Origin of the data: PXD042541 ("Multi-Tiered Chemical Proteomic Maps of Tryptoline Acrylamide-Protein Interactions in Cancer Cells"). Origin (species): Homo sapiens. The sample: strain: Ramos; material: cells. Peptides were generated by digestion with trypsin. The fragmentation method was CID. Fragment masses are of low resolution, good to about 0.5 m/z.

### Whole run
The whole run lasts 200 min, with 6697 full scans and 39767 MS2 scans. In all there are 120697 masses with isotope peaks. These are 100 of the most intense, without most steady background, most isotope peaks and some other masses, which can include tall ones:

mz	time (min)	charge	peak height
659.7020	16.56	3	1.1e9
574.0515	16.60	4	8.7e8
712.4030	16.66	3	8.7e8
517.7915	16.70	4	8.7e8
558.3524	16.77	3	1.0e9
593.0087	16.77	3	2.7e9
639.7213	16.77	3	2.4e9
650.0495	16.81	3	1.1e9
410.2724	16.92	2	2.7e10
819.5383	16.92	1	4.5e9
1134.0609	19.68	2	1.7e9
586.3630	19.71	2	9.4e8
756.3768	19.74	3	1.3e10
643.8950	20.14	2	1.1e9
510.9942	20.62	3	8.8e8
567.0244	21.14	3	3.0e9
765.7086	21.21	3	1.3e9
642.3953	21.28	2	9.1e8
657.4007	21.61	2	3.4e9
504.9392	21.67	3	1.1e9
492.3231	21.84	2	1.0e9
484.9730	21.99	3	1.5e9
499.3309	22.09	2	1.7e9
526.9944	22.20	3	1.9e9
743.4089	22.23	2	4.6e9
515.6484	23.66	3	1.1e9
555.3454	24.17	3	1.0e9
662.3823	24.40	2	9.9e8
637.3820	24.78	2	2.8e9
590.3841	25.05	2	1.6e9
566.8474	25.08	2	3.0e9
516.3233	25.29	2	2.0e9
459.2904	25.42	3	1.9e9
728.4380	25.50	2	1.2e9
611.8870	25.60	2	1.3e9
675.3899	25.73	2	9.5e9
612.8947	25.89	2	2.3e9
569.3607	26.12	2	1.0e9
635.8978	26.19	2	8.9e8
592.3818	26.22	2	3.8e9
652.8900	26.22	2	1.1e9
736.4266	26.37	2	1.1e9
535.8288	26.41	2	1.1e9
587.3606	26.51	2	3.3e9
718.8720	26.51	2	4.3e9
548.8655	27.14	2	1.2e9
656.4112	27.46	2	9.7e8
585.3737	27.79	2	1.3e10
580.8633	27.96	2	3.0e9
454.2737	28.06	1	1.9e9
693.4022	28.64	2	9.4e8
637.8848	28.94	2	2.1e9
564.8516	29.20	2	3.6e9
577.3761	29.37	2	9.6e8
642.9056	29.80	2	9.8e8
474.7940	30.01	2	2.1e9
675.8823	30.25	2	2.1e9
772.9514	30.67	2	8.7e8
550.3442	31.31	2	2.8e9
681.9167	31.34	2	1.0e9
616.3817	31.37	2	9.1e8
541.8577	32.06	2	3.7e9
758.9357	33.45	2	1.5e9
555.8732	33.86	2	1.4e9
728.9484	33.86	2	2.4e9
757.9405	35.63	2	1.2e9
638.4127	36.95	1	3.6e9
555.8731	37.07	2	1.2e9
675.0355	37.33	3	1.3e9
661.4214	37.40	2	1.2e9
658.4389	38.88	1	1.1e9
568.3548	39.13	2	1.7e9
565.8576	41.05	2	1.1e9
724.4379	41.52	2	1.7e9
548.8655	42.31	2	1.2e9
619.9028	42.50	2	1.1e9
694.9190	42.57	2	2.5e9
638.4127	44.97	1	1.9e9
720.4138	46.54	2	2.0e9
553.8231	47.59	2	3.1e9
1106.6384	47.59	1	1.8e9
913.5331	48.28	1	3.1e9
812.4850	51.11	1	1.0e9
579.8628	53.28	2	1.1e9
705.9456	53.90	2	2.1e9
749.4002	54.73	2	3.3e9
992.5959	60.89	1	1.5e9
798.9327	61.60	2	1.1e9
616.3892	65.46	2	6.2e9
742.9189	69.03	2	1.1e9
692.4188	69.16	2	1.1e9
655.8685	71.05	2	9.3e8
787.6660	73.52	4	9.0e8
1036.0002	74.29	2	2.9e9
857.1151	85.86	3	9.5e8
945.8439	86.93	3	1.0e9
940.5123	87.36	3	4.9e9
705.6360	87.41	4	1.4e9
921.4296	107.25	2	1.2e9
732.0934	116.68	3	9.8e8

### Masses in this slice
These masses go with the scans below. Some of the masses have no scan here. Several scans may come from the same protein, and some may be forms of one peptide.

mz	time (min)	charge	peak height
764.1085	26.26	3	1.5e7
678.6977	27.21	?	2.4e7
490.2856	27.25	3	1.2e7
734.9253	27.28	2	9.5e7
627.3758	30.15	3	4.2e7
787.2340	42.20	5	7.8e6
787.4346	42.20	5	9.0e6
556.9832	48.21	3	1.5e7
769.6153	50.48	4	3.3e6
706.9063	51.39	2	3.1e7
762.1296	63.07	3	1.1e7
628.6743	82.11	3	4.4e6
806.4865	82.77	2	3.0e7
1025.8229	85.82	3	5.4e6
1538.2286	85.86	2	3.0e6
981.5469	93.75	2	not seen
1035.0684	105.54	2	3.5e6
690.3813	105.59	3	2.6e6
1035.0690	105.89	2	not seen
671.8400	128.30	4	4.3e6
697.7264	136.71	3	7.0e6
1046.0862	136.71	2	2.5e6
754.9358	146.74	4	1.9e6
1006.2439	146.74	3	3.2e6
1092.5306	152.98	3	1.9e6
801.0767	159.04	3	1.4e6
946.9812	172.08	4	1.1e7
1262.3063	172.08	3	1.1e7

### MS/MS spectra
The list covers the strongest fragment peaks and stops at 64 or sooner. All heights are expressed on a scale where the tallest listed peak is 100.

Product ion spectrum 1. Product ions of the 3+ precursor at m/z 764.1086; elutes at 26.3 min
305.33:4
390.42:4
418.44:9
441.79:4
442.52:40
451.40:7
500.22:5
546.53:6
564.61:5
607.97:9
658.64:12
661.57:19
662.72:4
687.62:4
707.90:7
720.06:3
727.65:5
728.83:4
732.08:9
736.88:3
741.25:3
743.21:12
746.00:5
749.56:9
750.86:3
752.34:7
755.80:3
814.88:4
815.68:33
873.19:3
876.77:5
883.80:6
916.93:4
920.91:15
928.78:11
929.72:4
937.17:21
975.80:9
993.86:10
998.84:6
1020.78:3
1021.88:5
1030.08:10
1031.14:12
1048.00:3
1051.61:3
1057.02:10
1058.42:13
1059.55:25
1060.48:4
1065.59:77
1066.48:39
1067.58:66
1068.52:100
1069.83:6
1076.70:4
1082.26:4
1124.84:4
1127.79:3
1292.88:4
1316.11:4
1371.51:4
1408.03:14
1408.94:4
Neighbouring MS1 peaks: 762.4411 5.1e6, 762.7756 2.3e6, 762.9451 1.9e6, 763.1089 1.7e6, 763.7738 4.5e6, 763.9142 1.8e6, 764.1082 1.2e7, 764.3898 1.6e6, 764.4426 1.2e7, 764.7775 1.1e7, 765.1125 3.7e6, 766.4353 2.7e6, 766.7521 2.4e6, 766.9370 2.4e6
Labelled peaks: {"451.40": "y1 +K(+304.21)", "883.80": "y2 +K(+304.21)", "442.52": "y2²⁺", "998.84": "y3 +D", "500.22": "y3²⁺", "1127.79": "y4 +E", "564.61": "y4²⁺", "607.97": "y5²⁺ +S", "1316.11": "y6 +T", "658.64": "y6²⁺", "815.68": "y9²⁺ +TNV", "873.19": "y10²⁺ +D", "937.17": "y11²⁺ +Q", "418.44": "b1 +(+304.21)-I", "546.53": "b2 +Q", "661.57": "b3 +D", "876.77": "b5 +TN", "975.80": "b6 +V", "1076.70": "b7 +T", "1292.88": "b9 +SE", "1408.03": "b10 +D", "920.91": "b11²⁺ +K(+304.21)", "390.42": "a1", "662.72": "b3 13C", "1408.94": "b10 13C"}
Peptide: (+304.21)-IQDTNVTSEDK(+304.21)K(+304.21)
Estimated confidence: 0.99
Also possible: none
Source protein: HAUS augmin-like complex subunit 4 (HAUS4, Q9H6D7)

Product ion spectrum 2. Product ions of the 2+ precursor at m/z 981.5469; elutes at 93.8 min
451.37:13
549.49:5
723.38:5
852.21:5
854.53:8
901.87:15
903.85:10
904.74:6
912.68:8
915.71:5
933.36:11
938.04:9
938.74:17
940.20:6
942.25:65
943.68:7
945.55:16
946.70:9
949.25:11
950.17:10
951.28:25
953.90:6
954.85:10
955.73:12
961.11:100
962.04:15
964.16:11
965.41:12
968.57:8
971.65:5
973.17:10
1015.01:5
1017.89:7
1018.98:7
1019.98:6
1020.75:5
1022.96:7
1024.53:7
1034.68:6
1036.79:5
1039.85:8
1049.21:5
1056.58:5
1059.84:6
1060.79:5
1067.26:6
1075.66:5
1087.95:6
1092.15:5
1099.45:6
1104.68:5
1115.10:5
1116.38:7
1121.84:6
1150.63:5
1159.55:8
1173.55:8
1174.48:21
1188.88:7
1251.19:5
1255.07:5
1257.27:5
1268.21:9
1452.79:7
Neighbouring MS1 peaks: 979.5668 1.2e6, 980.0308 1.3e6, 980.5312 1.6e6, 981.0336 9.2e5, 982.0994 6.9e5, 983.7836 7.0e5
Labelled peaks: {"451.37": "y1 +K(+304.21)", "945.55": "y5", "549.49": "b2 +(+304.21)-ED", "946.70": "y5 13C"}
Peptide: (+304.21)-EDLLQNPYFSK(+304.21)
Estimated confidence: 0.90
Also possible: none
Source protein: HAUS augmin-like complex subunit 4 (HAUS4, Q9H6D7)

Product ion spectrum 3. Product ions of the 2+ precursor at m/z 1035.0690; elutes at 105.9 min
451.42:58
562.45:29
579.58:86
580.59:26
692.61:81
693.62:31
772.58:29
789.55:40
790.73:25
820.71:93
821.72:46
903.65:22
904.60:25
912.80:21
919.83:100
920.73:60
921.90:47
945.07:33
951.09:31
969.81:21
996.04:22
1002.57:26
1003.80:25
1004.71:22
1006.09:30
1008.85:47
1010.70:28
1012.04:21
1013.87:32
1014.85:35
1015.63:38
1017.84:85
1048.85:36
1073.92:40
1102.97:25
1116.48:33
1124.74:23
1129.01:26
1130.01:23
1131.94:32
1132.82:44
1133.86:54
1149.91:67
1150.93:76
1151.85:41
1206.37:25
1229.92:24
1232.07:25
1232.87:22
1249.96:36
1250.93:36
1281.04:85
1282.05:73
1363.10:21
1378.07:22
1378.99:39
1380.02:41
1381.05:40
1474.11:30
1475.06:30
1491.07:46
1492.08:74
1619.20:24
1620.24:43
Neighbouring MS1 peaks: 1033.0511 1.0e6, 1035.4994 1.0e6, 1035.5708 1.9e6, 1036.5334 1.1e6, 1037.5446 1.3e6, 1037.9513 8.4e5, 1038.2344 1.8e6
Labelled peaks: {"451.42": "y1 +K(+304.21)", "579.58": "y2 +Q", "692.61": "y3 +I", "820.71": "y4 +Q", "919.83": "y5 +V", "1048.85": "y6 +E", "1149.91": "y7 +T", "1281.04": "y8 +M", "1380.02": "y9 +V", "789.55": "b7", "1150.93": "b10 +MTE", "1249.96": "b11 +V", "1378.07": "b12 +Q", "1491.07": "b13 +I", "1619.20": "b14 +Q", "562.45": "y2-NH3", "1363.10": "y9-NH3", "912.80": "y13-H2O²⁺", "772.58": "b7-NH3", "903.65": "b8-NH3", "580.59": "y2 13C", "693.62": "y3 13C", "790.73": "b7 13C", "821.72": "y4 13C", "1151.85": "b10 13C", "1282.05": "y8 13C", "1381.05": "y9 13C"}
Peptide: NLYEGLVMTEVQIQK(+304.21)
Estimated confidence: 0.99
Also possible: none
Source protein: GrpE protein homolog 1, mitochondrial (GRPEL1, Q9HAV7)

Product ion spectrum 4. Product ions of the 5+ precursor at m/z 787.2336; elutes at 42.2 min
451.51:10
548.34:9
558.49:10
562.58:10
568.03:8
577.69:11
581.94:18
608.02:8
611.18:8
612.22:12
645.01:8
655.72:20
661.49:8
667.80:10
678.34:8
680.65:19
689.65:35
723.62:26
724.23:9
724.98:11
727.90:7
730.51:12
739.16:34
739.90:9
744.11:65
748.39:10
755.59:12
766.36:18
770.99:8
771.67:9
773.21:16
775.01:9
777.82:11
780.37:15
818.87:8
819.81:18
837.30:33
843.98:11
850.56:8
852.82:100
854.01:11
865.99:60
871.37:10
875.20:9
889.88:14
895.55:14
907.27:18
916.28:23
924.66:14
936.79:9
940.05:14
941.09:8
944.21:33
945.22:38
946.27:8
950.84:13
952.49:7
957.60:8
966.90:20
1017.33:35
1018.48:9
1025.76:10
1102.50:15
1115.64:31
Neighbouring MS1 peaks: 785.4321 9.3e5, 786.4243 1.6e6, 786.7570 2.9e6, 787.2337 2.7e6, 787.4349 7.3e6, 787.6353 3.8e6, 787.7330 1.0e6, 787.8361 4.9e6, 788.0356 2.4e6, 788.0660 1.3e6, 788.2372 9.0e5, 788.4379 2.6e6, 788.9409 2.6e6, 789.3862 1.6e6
Labelled peaks: {"451.51": "y1 +K(+304.21)", "837.30": "y9²⁺", "1017.33": "y13²⁺", "1115.64": "y15²⁺ +PV", "744.11": "y15³⁺", "661.49": "b4", "748.39": "b5 +S", "581.94": "b8²⁺ +YNH", "689.65": "b10²⁺ +SQ", "739.16": "b11²⁺ +V", "950.84": "b15²⁺", "852.82": "y18³⁺ or b13²⁺"}
Peptide: (+304.21)-DGLASYNHSQVVQPVTTTGPEHSK(+304.21)PLEK(+304.21)
Estimated confidence: 0.99
Also possible: none
Source protein: Aryl hydrocarbon receptor nuclear translocator (ARNT, P27540)

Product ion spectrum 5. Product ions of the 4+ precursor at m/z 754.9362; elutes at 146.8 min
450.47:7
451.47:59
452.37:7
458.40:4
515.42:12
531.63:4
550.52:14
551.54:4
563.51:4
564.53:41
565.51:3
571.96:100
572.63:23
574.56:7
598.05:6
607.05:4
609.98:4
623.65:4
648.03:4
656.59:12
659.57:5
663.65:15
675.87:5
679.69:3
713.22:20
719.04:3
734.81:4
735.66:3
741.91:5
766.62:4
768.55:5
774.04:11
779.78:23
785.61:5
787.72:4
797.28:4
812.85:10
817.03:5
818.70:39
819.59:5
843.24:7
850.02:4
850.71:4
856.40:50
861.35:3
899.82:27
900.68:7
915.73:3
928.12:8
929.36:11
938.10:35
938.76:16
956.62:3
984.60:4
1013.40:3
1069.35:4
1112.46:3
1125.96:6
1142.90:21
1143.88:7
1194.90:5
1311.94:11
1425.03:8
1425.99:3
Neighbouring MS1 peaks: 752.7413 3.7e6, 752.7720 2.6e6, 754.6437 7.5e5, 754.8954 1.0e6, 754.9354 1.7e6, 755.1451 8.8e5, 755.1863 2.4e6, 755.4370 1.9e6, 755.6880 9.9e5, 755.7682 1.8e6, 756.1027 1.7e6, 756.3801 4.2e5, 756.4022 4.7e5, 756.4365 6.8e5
Labelled peaks: {"451.47": "y1 +K(+304.21)", "564.53": "y2 +L", "663.65": "y3 +V", "938.10": "y14²⁺", "531.63": "b2 +(+304.21)-LL", "659.57": "b3 +Q", "787.72": "b4 +Q", "915.73": "b5 +Q", "515.42": "b6²⁺ +N", "1142.90": "b7 +L", "571.96": "b7²⁺", "956.62": "b14²⁺", "1013.40": "b15²⁺ +L", "929.36": "y14-H2O²⁺", "452.37": "y1 13C", "565.51": "y2 13C", "1143.88": "b7 13C"}
Peptide: (+304.21)-LLQQQNLPQTGEQELESLVLK(+304.21)
Estimated confidence: 0.90
Also possible: none
Source protein: Phosphatidylinositol 3,4,5-trisphosphate 5-phosphatase 2 (INPPL1, O15357)

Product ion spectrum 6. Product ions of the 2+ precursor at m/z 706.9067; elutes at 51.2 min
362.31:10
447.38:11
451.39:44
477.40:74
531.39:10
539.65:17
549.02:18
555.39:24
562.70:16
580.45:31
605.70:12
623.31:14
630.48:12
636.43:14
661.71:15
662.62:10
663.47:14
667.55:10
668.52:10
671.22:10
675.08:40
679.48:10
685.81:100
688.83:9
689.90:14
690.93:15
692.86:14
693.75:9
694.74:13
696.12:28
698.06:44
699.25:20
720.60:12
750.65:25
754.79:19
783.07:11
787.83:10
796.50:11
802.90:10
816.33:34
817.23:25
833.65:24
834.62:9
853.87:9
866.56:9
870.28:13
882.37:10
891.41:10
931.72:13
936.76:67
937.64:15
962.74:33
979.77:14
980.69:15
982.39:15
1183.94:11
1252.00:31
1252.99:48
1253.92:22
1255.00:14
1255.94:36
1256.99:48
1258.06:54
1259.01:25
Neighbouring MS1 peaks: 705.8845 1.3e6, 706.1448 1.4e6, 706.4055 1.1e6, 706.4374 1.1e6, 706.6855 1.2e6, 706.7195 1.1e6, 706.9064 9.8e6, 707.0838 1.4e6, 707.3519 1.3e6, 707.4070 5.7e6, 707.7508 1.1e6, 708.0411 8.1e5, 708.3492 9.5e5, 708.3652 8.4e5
Labelled peaks: {"451.39": "y1 +K(+304.21)", "580.45": "y2 +E", "750.65": "y4 +GI", "936.76": "y5 +W", "362.31": "b1 +(+304.21)-G", "477.40": "b2 +D", "663.47": "b3 +W", "720.60": "b4 +G", "833.65": "b5 +I", "962.74": "b6 +E", "698.06": "p-H2O²⁺", "834.62": "b5 13C", "937.64": "y5 13C"}
Peptide: (+304.21)-GDWGIEK(+304.21)
Estimated confidence: 0.99
Also possible: none
Source protein: HMG box transcription factor BBX (BBX, Q8WY36)

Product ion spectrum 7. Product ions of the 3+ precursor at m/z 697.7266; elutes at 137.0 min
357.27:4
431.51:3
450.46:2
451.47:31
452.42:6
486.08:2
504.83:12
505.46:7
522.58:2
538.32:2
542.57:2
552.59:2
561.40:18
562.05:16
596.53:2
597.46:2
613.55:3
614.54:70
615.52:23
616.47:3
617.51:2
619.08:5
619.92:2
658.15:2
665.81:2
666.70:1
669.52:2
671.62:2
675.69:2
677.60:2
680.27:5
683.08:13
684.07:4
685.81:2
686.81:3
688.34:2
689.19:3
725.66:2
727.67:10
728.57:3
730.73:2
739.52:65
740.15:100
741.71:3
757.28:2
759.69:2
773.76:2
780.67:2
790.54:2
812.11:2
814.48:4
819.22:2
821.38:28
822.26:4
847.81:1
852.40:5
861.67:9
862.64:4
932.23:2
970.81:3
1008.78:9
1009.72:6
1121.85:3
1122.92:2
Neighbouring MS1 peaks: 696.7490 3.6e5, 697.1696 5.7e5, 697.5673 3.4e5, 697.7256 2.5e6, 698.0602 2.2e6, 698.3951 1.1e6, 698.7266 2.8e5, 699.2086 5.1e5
Labelled peaks: {"451.47": "y1 +K(+304.21)", "614.54": "y2 +Y", "727.67": "y3 +L", "970.81": "y5 +DQ", "542.57": "y6²⁺ +I", "675.69": "b3 +(+304.21)-EQL", "790.54": "b4 +D", "861.67": "b5 +A", "1008.78": "b6 +F", "504.83": "b6²⁺", "1121.85": "b7 +I", "561.40": "b7²⁺", "619.08": "b8²⁺ +D", "683.08": "b9²⁺ +Q", "739.52": "b10²⁺ +L", "821.38": "b11²⁺ +Y", "596.53": "y2-H2O", "812.11": "b11-H2O²⁺", "452.42": "y1 13C", "615.52": "y2 13C", "728.57": "y3 13C", "862.64": "b5 13C", "1009.72": "b6 13C", "1122.92": "b7 13C"}
Peptide: (+304.21)-EQLDAFIDQLYK(+304.21)
Estimated confidence: 0.99
Also possible: none
Source protein: Protein-lysine N-trimethyltransferase SMYD5 (SMYD5, Q6GMV2)

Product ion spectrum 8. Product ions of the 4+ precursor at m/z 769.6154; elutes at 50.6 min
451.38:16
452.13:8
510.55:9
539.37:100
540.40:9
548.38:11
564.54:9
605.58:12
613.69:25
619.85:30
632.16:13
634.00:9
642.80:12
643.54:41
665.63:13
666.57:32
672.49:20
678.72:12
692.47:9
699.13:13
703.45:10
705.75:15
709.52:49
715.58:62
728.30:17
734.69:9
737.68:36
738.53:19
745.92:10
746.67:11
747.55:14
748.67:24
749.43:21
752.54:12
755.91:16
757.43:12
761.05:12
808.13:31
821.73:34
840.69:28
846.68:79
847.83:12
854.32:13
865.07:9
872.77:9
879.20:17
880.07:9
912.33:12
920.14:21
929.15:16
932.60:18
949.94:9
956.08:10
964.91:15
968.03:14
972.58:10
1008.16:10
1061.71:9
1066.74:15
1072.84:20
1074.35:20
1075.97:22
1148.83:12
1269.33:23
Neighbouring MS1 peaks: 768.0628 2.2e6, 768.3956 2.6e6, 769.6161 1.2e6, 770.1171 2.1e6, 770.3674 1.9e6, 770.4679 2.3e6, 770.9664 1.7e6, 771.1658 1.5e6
Labelled peaks: {"539.37": "y5", "932.60": "y8 +YDD", "821.73": "b13²⁺", "865.07": "b14²⁺ +S", "929.15": "b15²⁺ +Q", "643.54": "b16³⁺ +A", "1008.16": "b17²⁺ +S", "1072.84": "b18²⁺ +E", "715.58": "b18³⁺", "808.13": "b20³⁺ +YD", "1269.33": "b21²⁺ +D", "846.68": "y16²⁺ or b21³⁺", "540.40": "y5 13C"}
Peptide: (+304.21)-AHGGPNFMMHSGISQASEYDDPPGLR
Estimated confidence: 0.95
Also possible: none
Source protein: CCR4-NOT transcription complex subunit 1 (CNOT1, A5YKK6)

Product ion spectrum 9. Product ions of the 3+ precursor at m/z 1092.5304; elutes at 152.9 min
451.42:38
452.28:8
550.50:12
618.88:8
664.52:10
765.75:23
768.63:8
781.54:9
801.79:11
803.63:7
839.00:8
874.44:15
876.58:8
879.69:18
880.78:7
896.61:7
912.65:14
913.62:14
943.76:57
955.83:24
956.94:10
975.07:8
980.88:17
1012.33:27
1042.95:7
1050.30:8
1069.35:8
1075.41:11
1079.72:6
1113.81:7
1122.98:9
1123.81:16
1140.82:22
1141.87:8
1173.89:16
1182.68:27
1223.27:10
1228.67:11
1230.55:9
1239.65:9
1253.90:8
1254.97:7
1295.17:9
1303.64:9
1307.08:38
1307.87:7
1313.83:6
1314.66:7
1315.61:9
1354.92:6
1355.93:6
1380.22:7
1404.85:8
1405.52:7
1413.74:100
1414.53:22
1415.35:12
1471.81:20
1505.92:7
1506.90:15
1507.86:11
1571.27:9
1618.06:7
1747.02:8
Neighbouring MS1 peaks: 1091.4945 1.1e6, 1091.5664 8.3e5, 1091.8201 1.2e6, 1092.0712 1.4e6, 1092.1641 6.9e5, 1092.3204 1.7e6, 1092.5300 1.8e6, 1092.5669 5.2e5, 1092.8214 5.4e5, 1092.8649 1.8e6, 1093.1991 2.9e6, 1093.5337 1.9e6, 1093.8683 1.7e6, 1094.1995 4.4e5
Labelled peaks: {"451.42": "y1 +K(+304.21)", "550.50": "y2 +V", "664.52": "y3 +N", "765.75": "y4 +T", "879.69": "y5 +N", "980.88": "y6 +T", "1140.82": "y7 +C(+57.02)", "1253.90": "y8 +I", "1303.64": "y19²⁺", "913.62": "b8", "1618.06": "b14", "1747.02": "b15 +E", "955.83": "b16²⁺ +Y", "1012.33": "b17²⁺ +I", "1307.08": "b22²⁺", "1123.81": "y7-NH3", "1230.55": "y18-H2O²⁺", "781.54": "b7-H2O", "896.61": "b8-NH3", "1354.92": "b23-H2O²⁺", "452.28": "y1 13C", "880.78": "y5 13C", "1141.87": "y7 13C", "1254.97": "y8 13C"}
Peptide: TSSFTFQNPYSDEIEYIIC(+57.02)TNTNVK(+304.21)
Estimated confidence: 0.99
Also possible: none
Source protein: Aryl hydrocarbon receptor nuclear translocator (ARNT, P27540) (or a close relative)

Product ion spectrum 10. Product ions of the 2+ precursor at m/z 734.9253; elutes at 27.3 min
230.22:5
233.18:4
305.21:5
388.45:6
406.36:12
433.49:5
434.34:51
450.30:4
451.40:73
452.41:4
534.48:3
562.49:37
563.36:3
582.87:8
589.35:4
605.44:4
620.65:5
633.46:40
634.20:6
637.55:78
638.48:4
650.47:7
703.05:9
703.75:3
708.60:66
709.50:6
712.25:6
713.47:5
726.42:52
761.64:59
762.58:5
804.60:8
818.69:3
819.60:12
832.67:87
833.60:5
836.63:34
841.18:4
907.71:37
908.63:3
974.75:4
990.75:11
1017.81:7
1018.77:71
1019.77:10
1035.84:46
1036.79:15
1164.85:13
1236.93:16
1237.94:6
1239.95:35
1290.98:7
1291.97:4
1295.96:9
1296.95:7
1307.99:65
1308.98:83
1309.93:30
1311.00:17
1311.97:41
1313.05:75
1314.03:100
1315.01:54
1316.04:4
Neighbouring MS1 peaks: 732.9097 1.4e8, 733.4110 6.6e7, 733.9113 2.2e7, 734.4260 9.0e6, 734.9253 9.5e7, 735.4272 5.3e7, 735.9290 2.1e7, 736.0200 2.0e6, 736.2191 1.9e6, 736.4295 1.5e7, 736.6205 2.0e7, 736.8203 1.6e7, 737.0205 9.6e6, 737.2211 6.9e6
Labelled peaks: {"451.40": "y1 +K(+304.21)", "637.55": "y2 +W", "708.60": "y3 +A", "836.63": "y4 +Q", "907.71": "y5 +A", "1035.84": "y6 +Q", "434.34": "b1 +(+304.21)-E", "562.49": "b2 +Q", "633.46": "b3 +A", "761.64": "b4 +Q", "832.67": "b5 +A", "1018.77": "b6 +W", "433.49": "y1-H2O", "620.65": "y2-NH3", "818.69": "y4-H2O", "819.60": "y4-NH3", "1017.81": "y6-H2O", "406.36": "a1", "534.48": "a2", "605.44": "a3", "804.60": "a5", "990.75": "a6", "726.42": "p-H2O²⁺", "452.41": "y1 13C", "563.36": "b2 13C", "638.48": "y2 13C", "709.50": "y3 13C", "762.58": "b4 13C", "833.60": "b5 13C", "908.63": "y5 13C", "1019.77": "b6 13C", "1036.79": "y6 13C"}
Peptide: (+304.21)-EQAQAWK(+304.21)
Estimated confidence: 0.99
Also possible: none
Source protein: HAUS augmin-like complex subunit 4 (HAUS4, Q9H6D7)

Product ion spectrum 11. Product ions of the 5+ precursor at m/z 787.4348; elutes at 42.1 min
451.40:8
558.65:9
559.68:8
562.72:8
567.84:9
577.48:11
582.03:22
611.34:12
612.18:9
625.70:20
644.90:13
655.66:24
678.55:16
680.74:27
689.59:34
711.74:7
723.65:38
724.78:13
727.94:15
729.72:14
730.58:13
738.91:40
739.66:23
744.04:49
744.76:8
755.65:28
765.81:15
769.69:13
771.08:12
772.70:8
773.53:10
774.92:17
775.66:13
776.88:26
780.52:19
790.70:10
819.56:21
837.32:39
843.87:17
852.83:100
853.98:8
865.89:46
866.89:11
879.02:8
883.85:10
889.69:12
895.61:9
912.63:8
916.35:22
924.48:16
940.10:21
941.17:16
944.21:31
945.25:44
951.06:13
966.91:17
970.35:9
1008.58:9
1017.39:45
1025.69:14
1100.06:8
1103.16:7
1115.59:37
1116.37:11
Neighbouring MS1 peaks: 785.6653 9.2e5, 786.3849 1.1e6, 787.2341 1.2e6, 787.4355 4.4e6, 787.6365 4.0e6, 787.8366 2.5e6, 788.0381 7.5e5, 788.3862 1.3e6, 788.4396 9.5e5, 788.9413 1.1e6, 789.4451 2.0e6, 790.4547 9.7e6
Labelled peaks: {"451.40": "y1 +K(+304.21)", "790.70": "y4 +PLE", "655.66": "y6²⁺ +SK(+304.21)", "837.32": "y9²⁺ +PEH", "1017.39": "y13²⁺", "711.74": "y14³⁺ +V", "1115.59": "y15²⁺ +P", "744.04": "y15³⁺", "1025.69": "b7", "582.03": "b8²⁺ +H", "689.59": "b10²⁺ +SQ", "738.91": "b11²⁺ +V", "852.83": "y18³⁺ or b13²⁺"}
Peptide: (+304.21)-DGLASYNHSQVVQPVTTTGPEHSK(+304.21)PLEK(+304.21) via the M+1 peak
Estimated confidence: 0.98
Also possible: none
Source protein: Aryl hydrocarbon receptor nuclear translocator (ARNT, P27540)

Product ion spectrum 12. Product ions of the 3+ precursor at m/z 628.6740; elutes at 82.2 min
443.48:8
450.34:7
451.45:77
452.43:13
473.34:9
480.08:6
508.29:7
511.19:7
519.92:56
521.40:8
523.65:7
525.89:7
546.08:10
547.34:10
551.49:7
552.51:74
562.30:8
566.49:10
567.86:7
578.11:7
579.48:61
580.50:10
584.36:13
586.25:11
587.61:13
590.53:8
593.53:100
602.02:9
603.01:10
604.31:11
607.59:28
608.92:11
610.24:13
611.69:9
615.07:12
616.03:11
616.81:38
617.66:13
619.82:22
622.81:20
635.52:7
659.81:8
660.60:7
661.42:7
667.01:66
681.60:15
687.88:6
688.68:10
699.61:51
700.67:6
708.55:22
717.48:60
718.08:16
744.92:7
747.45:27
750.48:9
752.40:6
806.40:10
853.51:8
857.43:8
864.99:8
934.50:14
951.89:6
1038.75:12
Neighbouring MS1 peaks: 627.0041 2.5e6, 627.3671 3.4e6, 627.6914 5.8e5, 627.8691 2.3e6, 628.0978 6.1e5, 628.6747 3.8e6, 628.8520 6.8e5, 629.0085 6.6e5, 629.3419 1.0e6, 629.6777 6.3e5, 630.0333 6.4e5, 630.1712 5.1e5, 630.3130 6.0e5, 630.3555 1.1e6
Labelled peaks: {"451.45": "y1 +K(+304.21)", "552.51": "y2 +T", "699.61": "y3 +F", "525.89": "y6²⁺ +M(+15.99)GF", "547.34": "b2 +(+304.21)-LE", "747.45": "b4 +AE", "1038.75": "b7 +SM(+15.99)G", "519.92": "b7²⁺", "593.53": "b8²⁺ +F", "667.01": "b9²⁺ +F", "717.48": "b10²⁺ +T", "681.60": "y3-H2O", "590.53": "a3", "622.81": "p-H2O³⁺", "700.67": "y3 13C"}
Peptide: (+304.21)-LEAESM(+15.99)GFFTK(+304.21)
Estimated confidence: 0.99
Also possible: none
Source protein: DCN1-like protein 5 (DCUN1D5, Q9BTE7)

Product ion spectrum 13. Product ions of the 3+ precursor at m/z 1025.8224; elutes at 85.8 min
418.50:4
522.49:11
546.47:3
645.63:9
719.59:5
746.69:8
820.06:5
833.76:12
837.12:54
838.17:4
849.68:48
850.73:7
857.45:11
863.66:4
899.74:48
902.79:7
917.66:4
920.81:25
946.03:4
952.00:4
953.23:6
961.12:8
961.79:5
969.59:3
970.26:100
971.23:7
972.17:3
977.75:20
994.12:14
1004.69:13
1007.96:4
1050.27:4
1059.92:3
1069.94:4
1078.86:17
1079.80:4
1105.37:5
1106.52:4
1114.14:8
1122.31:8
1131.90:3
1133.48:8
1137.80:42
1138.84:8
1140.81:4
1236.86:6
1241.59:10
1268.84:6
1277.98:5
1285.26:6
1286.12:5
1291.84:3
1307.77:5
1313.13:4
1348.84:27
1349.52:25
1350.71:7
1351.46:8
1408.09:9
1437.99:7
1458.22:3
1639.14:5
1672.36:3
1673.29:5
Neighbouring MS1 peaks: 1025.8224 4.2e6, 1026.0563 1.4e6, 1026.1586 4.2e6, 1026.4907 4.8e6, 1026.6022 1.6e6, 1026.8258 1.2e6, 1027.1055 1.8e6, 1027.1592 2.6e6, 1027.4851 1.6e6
Labelled peaks: {"522.49": "y4", "849.68": "y7 +PTE", "977.75": "y8 +Q", "1137.80": "y9 +C(+57.02)", "1236.86": "y10 +V", "1437.99": "y12 +SN", "719.59": "y12²⁺", "1078.86": "y18²⁺", "1122.31": "y19²⁺ +S", "418.50": "b1 +(+304.21)-L", "546.47": "b2 +Q", "645.63": "b3 +V", "746.69": "b4 +T", "833.76": "b5 +S", "1131.90": "b8 +SPN", "1291.84": "b9 +C(+57.02)", "820.06": "b12²⁺ +TDM", "863.66": "b13²⁺ +S", "970.26": "b15²⁺ +NV", "1050.27": "b16²⁺ +C(+57.02)", "1114.14": "b17²⁺ +Q", "1277.98": "b20²⁺ +PTE", "1351.46": "b21²⁺ +F", "1408.09": "b22²⁺ +I", "902.79": "b6-H2O", "1105.37": "b17-H2O²⁺", "1268.84": "b20-H2O²⁺", "920.81": "b6 or b14²⁺", "850.73": "y7 13C", "1138.84": "y9 13C"}
Peptide: (+304.21)-LQVTSSPNC(+57.02)TDMSNVC(+57.02)QPTEFISR
Estimated confidence: 0.99
Also possible: none
Source protein: Aryl hydrocarbon receptor nuclear translocator (ARNT, P27540)

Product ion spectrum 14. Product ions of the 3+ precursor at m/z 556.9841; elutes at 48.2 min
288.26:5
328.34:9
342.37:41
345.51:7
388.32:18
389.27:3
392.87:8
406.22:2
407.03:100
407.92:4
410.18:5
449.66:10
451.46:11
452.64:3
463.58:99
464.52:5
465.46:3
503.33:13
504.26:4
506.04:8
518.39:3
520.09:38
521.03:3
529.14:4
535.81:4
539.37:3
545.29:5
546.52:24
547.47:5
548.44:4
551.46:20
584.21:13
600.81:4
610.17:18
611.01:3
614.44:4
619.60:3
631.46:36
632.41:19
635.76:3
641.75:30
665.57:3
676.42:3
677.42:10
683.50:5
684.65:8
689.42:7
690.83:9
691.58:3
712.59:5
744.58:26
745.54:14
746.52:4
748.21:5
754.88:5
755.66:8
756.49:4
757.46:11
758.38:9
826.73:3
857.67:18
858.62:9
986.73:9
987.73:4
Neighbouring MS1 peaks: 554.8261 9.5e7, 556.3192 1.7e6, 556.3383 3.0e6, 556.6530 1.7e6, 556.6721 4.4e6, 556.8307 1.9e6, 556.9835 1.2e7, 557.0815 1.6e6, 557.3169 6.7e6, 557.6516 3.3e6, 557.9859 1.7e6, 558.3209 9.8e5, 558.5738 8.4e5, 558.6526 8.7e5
Labelled peaks: {"388.32": "y4", "503.33": "y5 +D", "631.46": "y6 +Q", "744.58": "y7 +I", "857.67": "y8 +L", "986.73": "y9 +E", "546.52": "b3 +(+304.21)-AGL", "683.50": "b4 +H", "342.37": "b4²⁺", "407.03": "b5²⁺ +E", "463.58": "b6²⁺ +L", "520.09": "b7²⁺ +I", "584.21": "b8²⁺ +Q", "641.75": "b9²⁺ +D", "712.59": "b11²⁺ +AA", "748.21": "b12²⁺ +A", "610.17": "y11-H2O²⁺", "665.57": "b4-H2O", "551.46": "p-H2O³⁺", "389.27": "y4 13C", "504.26": "y5 13C", "547.47": "b3 13C", "632.41": "y6 13C", "745.54": "y7 13C", "858.62": "y8 13C", "987.73": "y9 13C"}
Peptide: (+304.21)-AGLHELIQDAAAR
Estimated confidence: 0.99
Also possible: none
Source protein: Zinc finger protein 775 (ZNF775, Q96BV0)

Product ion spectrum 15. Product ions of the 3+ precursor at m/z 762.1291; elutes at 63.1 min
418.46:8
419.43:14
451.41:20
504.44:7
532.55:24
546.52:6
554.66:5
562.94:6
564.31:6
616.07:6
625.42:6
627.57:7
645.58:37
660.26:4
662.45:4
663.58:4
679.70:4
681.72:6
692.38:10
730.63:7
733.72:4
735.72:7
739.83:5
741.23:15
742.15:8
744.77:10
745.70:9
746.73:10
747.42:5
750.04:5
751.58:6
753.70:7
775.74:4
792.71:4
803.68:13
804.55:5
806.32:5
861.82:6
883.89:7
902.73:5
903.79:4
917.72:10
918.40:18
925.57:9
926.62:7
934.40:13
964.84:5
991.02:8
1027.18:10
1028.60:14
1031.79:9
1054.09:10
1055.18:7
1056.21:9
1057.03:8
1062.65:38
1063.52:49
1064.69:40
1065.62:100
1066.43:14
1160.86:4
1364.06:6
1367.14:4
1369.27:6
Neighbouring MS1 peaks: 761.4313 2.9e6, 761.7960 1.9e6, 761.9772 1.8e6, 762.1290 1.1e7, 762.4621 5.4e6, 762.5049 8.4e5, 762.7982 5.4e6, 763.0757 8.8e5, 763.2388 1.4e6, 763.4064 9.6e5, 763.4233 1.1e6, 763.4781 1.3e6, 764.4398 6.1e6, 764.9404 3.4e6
Labelled peaks: {"451.41": "y1 +K(+304.21)", "883.89": "y2 +K(+304.21)", "627.57": "y5²⁺ +EQL", "692.38": "y6²⁺ +E", "806.32": "y8²⁺ +EV", "934.40": "y10²⁺ +QQ", "418.46": "b1 +(+304.21)-L", "546.52": "b2 +Q", "803.68": "b4 +QE", "902.73": "b5 +V", "1031.79": "b6 +E", "1160.86": "b7 +E", "917.72": "b10²⁺ +QLK(+304.21)", "804.55": "b4 13C"}
Peptide: (+304.21)-LQQEVEEQLK(+304.21)K(+304.21)
Estimated confidence: 0.99
Also possible: none
Source protein: HAUS augmin-like complex subunit 4 (HAUS4, Q9H6D7)

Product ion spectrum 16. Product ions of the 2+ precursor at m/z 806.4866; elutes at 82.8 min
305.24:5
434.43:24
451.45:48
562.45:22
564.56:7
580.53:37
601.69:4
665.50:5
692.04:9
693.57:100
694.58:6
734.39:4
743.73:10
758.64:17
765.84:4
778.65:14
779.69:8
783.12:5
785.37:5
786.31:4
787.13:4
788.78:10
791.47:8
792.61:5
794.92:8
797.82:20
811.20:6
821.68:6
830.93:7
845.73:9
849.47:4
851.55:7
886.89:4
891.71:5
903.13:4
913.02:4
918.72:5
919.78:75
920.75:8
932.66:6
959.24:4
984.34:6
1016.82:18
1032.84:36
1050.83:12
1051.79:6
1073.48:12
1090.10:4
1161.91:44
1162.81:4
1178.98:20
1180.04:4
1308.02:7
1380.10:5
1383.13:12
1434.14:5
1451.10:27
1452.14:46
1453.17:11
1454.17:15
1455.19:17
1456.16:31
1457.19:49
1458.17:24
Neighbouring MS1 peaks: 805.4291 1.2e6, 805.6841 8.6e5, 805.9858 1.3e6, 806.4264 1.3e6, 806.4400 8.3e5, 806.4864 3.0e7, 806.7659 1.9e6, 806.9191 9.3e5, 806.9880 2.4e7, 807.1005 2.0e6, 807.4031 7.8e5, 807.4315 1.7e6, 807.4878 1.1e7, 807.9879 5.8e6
Labelled peaks: {"451.45": "y1 +K(+304.21)", "580.53": "y2 +E", "693.57": "y3 +L", "919.78": "y5 +LL", "1050.83": "y6 +M", "1178.98": "y7 +Q", "434.43": "b1 +(+304.21)-E", "562.45": "b2 +Q", "1032.84": "b6", "1161.91": "b7 +E", "665.50": "a3", "778.65": "a4", "891.71": "a5", "797.82": "p-H2O²⁺", "694.58": "y3 13C", "920.75": "y5 13C", "1051.79": "y6 13C", "1162.81": "b7 13C", "1180.04": "y7 13C"}
Peptide: (+304.21)-EQMLLLEK(+304.21)
Estimated confidence: 0.95
Also possible: none
Source protein: HAUS augmin-like complex subunit 4 (HAUS4, Q9H6D7)

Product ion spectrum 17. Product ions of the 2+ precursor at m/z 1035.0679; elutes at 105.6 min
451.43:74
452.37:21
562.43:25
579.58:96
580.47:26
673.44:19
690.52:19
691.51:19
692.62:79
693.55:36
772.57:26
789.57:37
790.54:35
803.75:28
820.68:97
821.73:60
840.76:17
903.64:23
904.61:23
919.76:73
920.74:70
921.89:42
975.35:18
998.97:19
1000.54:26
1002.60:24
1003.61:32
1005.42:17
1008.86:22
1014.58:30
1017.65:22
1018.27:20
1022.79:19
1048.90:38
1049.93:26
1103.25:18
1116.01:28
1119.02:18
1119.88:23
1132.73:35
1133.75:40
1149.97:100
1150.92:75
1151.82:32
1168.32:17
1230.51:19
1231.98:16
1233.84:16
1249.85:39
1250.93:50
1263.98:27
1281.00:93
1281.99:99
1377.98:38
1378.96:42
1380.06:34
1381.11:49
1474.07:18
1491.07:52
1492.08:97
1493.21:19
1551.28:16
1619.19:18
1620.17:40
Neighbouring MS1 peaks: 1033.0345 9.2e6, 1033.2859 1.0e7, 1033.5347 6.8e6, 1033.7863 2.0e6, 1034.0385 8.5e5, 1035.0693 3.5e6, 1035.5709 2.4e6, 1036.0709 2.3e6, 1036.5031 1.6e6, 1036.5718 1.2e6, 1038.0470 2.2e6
Same precursor as scan 3 and at about the same time. The peaks in common include scan 3's y2, y3, y4, y5, y6, y7, y8 and y9.
Labelled peaks: {"451.43": "y1 +K(+304.21)", "579.58": "y2 +Q", "692.62": "y3 +I", "820.68": "y4 +Q", "919.76": "y5 +V", "1048.90": "y6 +E", "1149.97": "y7 +T", "1281.00": "y8 +M", "1380.06": "y9 +V", "690.52": "b6", "789.57": "b7 +V", "1249.85": "b11", "1377.98": "b12 +Q", "1491.07": "b13 +I", "1619.19": "b14 +Q", "803.75": "y4-NH3", "1263.98": "y8-NH3", "673.44": "b6-NH3", "772.57": "b7-NH3", "903.64": "b8-NH3", "1132.73": "b10-H2O", "1231.98": "b11-H2O", "1474.07": "b13-NH3", "452.37": "y1 13C", "580.47": "y2 13C", "693.55": "y3 13C", "821.73": "y4 13C", "1049.93": "y6 13C", "1150.92": "y7 13C"}
Peptide: NLYEGLVMTEVQIQK(+304.21)
Estimated confidence: 0.99
Also possible: none
Source protein: GrpE protein homolog 1, mitochondrial (GRPEL1, Q9HAV7)

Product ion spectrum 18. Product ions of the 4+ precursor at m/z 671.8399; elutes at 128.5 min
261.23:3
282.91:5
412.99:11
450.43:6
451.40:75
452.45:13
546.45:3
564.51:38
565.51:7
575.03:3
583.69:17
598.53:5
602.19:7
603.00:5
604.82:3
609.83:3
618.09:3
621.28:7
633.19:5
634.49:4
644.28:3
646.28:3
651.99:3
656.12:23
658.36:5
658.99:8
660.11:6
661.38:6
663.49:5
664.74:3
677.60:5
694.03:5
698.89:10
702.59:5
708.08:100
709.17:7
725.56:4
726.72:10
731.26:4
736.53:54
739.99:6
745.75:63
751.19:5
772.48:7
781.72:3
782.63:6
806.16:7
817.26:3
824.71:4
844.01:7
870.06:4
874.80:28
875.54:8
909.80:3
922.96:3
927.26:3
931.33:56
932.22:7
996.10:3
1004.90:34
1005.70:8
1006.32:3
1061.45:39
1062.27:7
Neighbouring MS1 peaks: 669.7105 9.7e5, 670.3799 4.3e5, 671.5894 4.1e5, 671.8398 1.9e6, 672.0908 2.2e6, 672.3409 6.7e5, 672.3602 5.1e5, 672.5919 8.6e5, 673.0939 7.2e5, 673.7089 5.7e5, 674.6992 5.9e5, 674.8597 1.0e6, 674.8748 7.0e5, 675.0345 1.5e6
Labelled peaks: no assignments
Peptide: unassigned

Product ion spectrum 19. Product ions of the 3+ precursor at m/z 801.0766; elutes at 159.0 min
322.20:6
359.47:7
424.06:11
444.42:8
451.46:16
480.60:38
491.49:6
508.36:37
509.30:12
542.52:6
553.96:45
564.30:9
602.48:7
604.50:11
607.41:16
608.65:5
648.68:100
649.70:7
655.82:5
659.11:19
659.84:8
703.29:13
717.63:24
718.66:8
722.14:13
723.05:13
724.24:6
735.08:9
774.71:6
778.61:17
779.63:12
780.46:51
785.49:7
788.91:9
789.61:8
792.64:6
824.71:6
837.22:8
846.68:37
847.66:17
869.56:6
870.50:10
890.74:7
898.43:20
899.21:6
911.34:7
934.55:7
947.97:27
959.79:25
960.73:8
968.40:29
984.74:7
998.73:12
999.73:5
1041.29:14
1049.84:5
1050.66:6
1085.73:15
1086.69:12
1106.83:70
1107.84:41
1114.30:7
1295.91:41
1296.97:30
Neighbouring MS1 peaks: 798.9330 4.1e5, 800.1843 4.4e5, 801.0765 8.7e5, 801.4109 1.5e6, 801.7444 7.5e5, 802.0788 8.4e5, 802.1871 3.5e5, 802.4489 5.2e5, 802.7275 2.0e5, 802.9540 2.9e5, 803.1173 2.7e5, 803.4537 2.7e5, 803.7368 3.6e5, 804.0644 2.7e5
Labelled peaks: {"322.20": "y2 +M(+15.99)R", "508.36": "y3 +W", "607.41": "y4 +V", "869.56": "y6 +DF", "998.73": "y7 +E", "1085.73": "y8 +S", "1295.91": "y10 +PL", "648.68": "y10²⁺", "722.14": "y11²⁺ +M(+15.99)", "778.61": "y12²⁺ +L", "491.49": "b2 +(+304.21)-AD", "604.50": "b3 +L", "717.63": "b4 +L", "846.68": "b5 +E", "424.06": "b5²⁺", "959.79": "b6 +L", "480.60": "b6²⁺", "1106.83": "b7 +M(+15.99)", "553.96": "b7²⁺", "602.48": "b8²⁺ +P", "659.11": "b9²⁺ +L", "824.71": "b12²⁺ +SED", "898.43": "b13²⁺ +F", "947.97": "b14²⁺ +V", "1114.30": "b16²⁺ +WM(+15.99)", "890.74": "y14-H2O²⁺", "509.30": "y3 13C", "718.66": "b4 13C", "847.66": "b5 13C", "960.73": "b6 13C", "999.73": "y7 13C", "1086.69": "y8 13C", "1107.84": "b7 13C", "1296.97": "y10 13C"}
Peptide: (+304.21)-ADLLELM(+15.99)PLSEDFVWM(+15.99)R
Estimated confidence: 0.99
Also possible: none
Source protein: HAUS augmin-like complex subunit 4 (HAUS4, Q9H6D7)

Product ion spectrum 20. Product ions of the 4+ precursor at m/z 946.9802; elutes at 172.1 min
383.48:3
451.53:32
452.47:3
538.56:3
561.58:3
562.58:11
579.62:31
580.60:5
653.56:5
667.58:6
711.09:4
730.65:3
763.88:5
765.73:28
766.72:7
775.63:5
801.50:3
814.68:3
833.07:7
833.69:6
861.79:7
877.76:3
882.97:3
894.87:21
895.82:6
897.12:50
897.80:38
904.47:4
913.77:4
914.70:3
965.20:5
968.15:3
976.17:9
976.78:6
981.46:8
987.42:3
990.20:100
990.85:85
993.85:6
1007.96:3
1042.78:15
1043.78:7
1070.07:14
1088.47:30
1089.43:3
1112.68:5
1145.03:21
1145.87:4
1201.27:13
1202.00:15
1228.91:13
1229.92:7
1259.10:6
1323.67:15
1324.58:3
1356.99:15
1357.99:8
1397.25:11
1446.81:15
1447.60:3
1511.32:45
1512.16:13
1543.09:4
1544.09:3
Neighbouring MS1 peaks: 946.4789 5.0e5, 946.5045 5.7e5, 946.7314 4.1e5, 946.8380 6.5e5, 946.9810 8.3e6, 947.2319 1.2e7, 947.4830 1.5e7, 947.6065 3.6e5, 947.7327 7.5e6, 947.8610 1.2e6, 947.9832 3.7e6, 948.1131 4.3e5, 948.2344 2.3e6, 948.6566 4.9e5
Labelled peaks: {"451.53": "y1 +K(+304.21)", "579.62": "y2 +Q", "765.73": "y3 +W", "383.48": "y3²⁺", "894.87": "y4 +E", "993.85": "y5 +V", "653.56": "b9²⁺", "711.09": "b10²⁺ +D", "775.63": "b11²⁺ +E", "833.07": "b12²⁺ +D", "861.79": "b13²⁺ +G", "897.12": "b14²⁺ +A", "990.20": "b15²⁺ +W", "1088.47": "b17²⁺ +PV", "1145.03": "b18²⁺ +L", "1201.27": "b19²⁺ +L", "1259.10": "b20²⁺ +D", "561.58": "y2-H2O", "562.58": "y2-NH3", "877.76": "y4-NH3", "976.78": "y5-NH3", "913.77": "a6", "452.47": "y1 13C", "580.60": "y2 13C", "766.72": "y3 13C", "895.82": "y4 13C"}
Peptide: (+304.21)-TVHADLSNYDEDGAWPVLLDEFVEWQK(+304.21)
Estimated confidence: 0.99
Also possible: none
Source protein: DCN1-like protein 5 (DCUN1D5, Q9BTE7)

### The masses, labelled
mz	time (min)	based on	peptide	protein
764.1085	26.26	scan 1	(+304.21)-IQDTNVTSEDK(+304.21)K(+304.21)	HAUS4
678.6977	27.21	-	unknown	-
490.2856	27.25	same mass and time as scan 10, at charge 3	(+304.21)-EQAQAWK(+304.21)	HAUS4
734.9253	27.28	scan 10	(+304.21)-EQAQAWK(+304.21)	HAUS4
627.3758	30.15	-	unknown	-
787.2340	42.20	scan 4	(+304.21)-DGLASYNHSQVVQPVTTTGPEHSK(+304.21)PLEK(+304.21)	ARNT
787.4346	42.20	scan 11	(+304.21)-DGLASYNHSQVVQPVTTTGPEHSK(+304.21)PLEK(+304.21) via the M+1 peak	ARNT
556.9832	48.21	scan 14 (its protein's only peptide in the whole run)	(+304.21)-AGLHELIQDAAAR	ZNF775 (rests on one peptide)
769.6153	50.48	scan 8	(+304.21)-AHGGPNFMMHSGISQASEYDDPPGLR	CNOT1
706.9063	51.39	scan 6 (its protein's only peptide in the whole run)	(+304.21)-GDWGIEK(+304.21)	BBX (rests on one peptide)
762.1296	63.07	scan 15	(+304.21)-LQQEVEEQLK(+304.21)K(+304.21)	HAUS4
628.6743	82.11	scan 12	(+304.21)-LEAESM(+15.99)GFFTK(+304.21)	DCUN1D5
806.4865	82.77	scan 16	(+304.21)-EQMLLLEK(+304.21)	HAUS4
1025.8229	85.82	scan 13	(+304.21)-LQVTSSPNC(+57.02)TDMSNVC(+57.02)QPTEFISR	ARNT
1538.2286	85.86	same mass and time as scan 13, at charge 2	(+304.21)-LQVTSSPNC(+57.02)TDMSNVC(+57.02)QPTEFISR	ARNT
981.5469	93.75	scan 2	(+304.21)-EDLLQNPYFSK(+304.21)	HAUS4
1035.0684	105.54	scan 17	NLYEGLVMTEVQIQK(+304.21)	GRPEL1
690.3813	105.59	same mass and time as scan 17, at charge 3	NLYEGLVMTEVQIQK(+304.21)	GRPEL1
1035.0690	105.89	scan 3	NLYEGLVMTEVQIQK(+304.21)	GRPEL1
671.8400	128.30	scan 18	unknown	-
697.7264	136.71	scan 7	(+304.21)-EQLDAFIDQLYK(+304.21)	SMYD5
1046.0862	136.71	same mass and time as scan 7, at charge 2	(+304.21)-EQLDAFIDQLYK(+304.21)	SMYD5
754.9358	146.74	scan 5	(+304.21)-LLQQQNLPQTGEQELESLVLK(+304.21)	INPPL1
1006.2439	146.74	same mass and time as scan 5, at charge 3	(+304.21)-LLQQQNLPQTGEQELESLVLK(+304.21)	INPPL1
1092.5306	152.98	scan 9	TSSFTFQNPYSDEIEYIIC(+57.02)TNTNVK(+304.21)	ARNT (or a close relative)
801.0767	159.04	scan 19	(+304.21)-ADLLELM(+15.99)PLSEDFVWM(+15.99)R	HAUS4
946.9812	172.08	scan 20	(+304.21)-TVHADLSNYDEDGAWPVLLDEFVEWQK(+304.21)	DCUN1D5
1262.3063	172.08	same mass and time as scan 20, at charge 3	(+304.21)-TVHADLSNYDEDGAWPVLLDEFVEWQK(+304.21)	DCUN1D5

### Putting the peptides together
- Scans 1, 2, 10, 15, 16 and 19: 6 peptides of HAUS augmin-like complex subunit 4 (HAUS4, Q9H6D7). These scans cover residues 32-42, 63-69, 99-110, 145-161, 164-174 and 222-229 of its 363 residues.
- Scans 4, 9, 11 and 13: 3 peptides of Aryl hydrocarbon receptor nuclear translocator (ARNT, P27540). These scans cover residues 343-366, 441-465 and 517-544 of its 789 residues. 1 of the peptides could also come from a close relative.
- Scans 12 and 20: 2 peptides of DCN1-like protein 5 (DCUN1D5, Q9BTE7). These scans cover residues 93-103 and 206-232 of its 237 residues.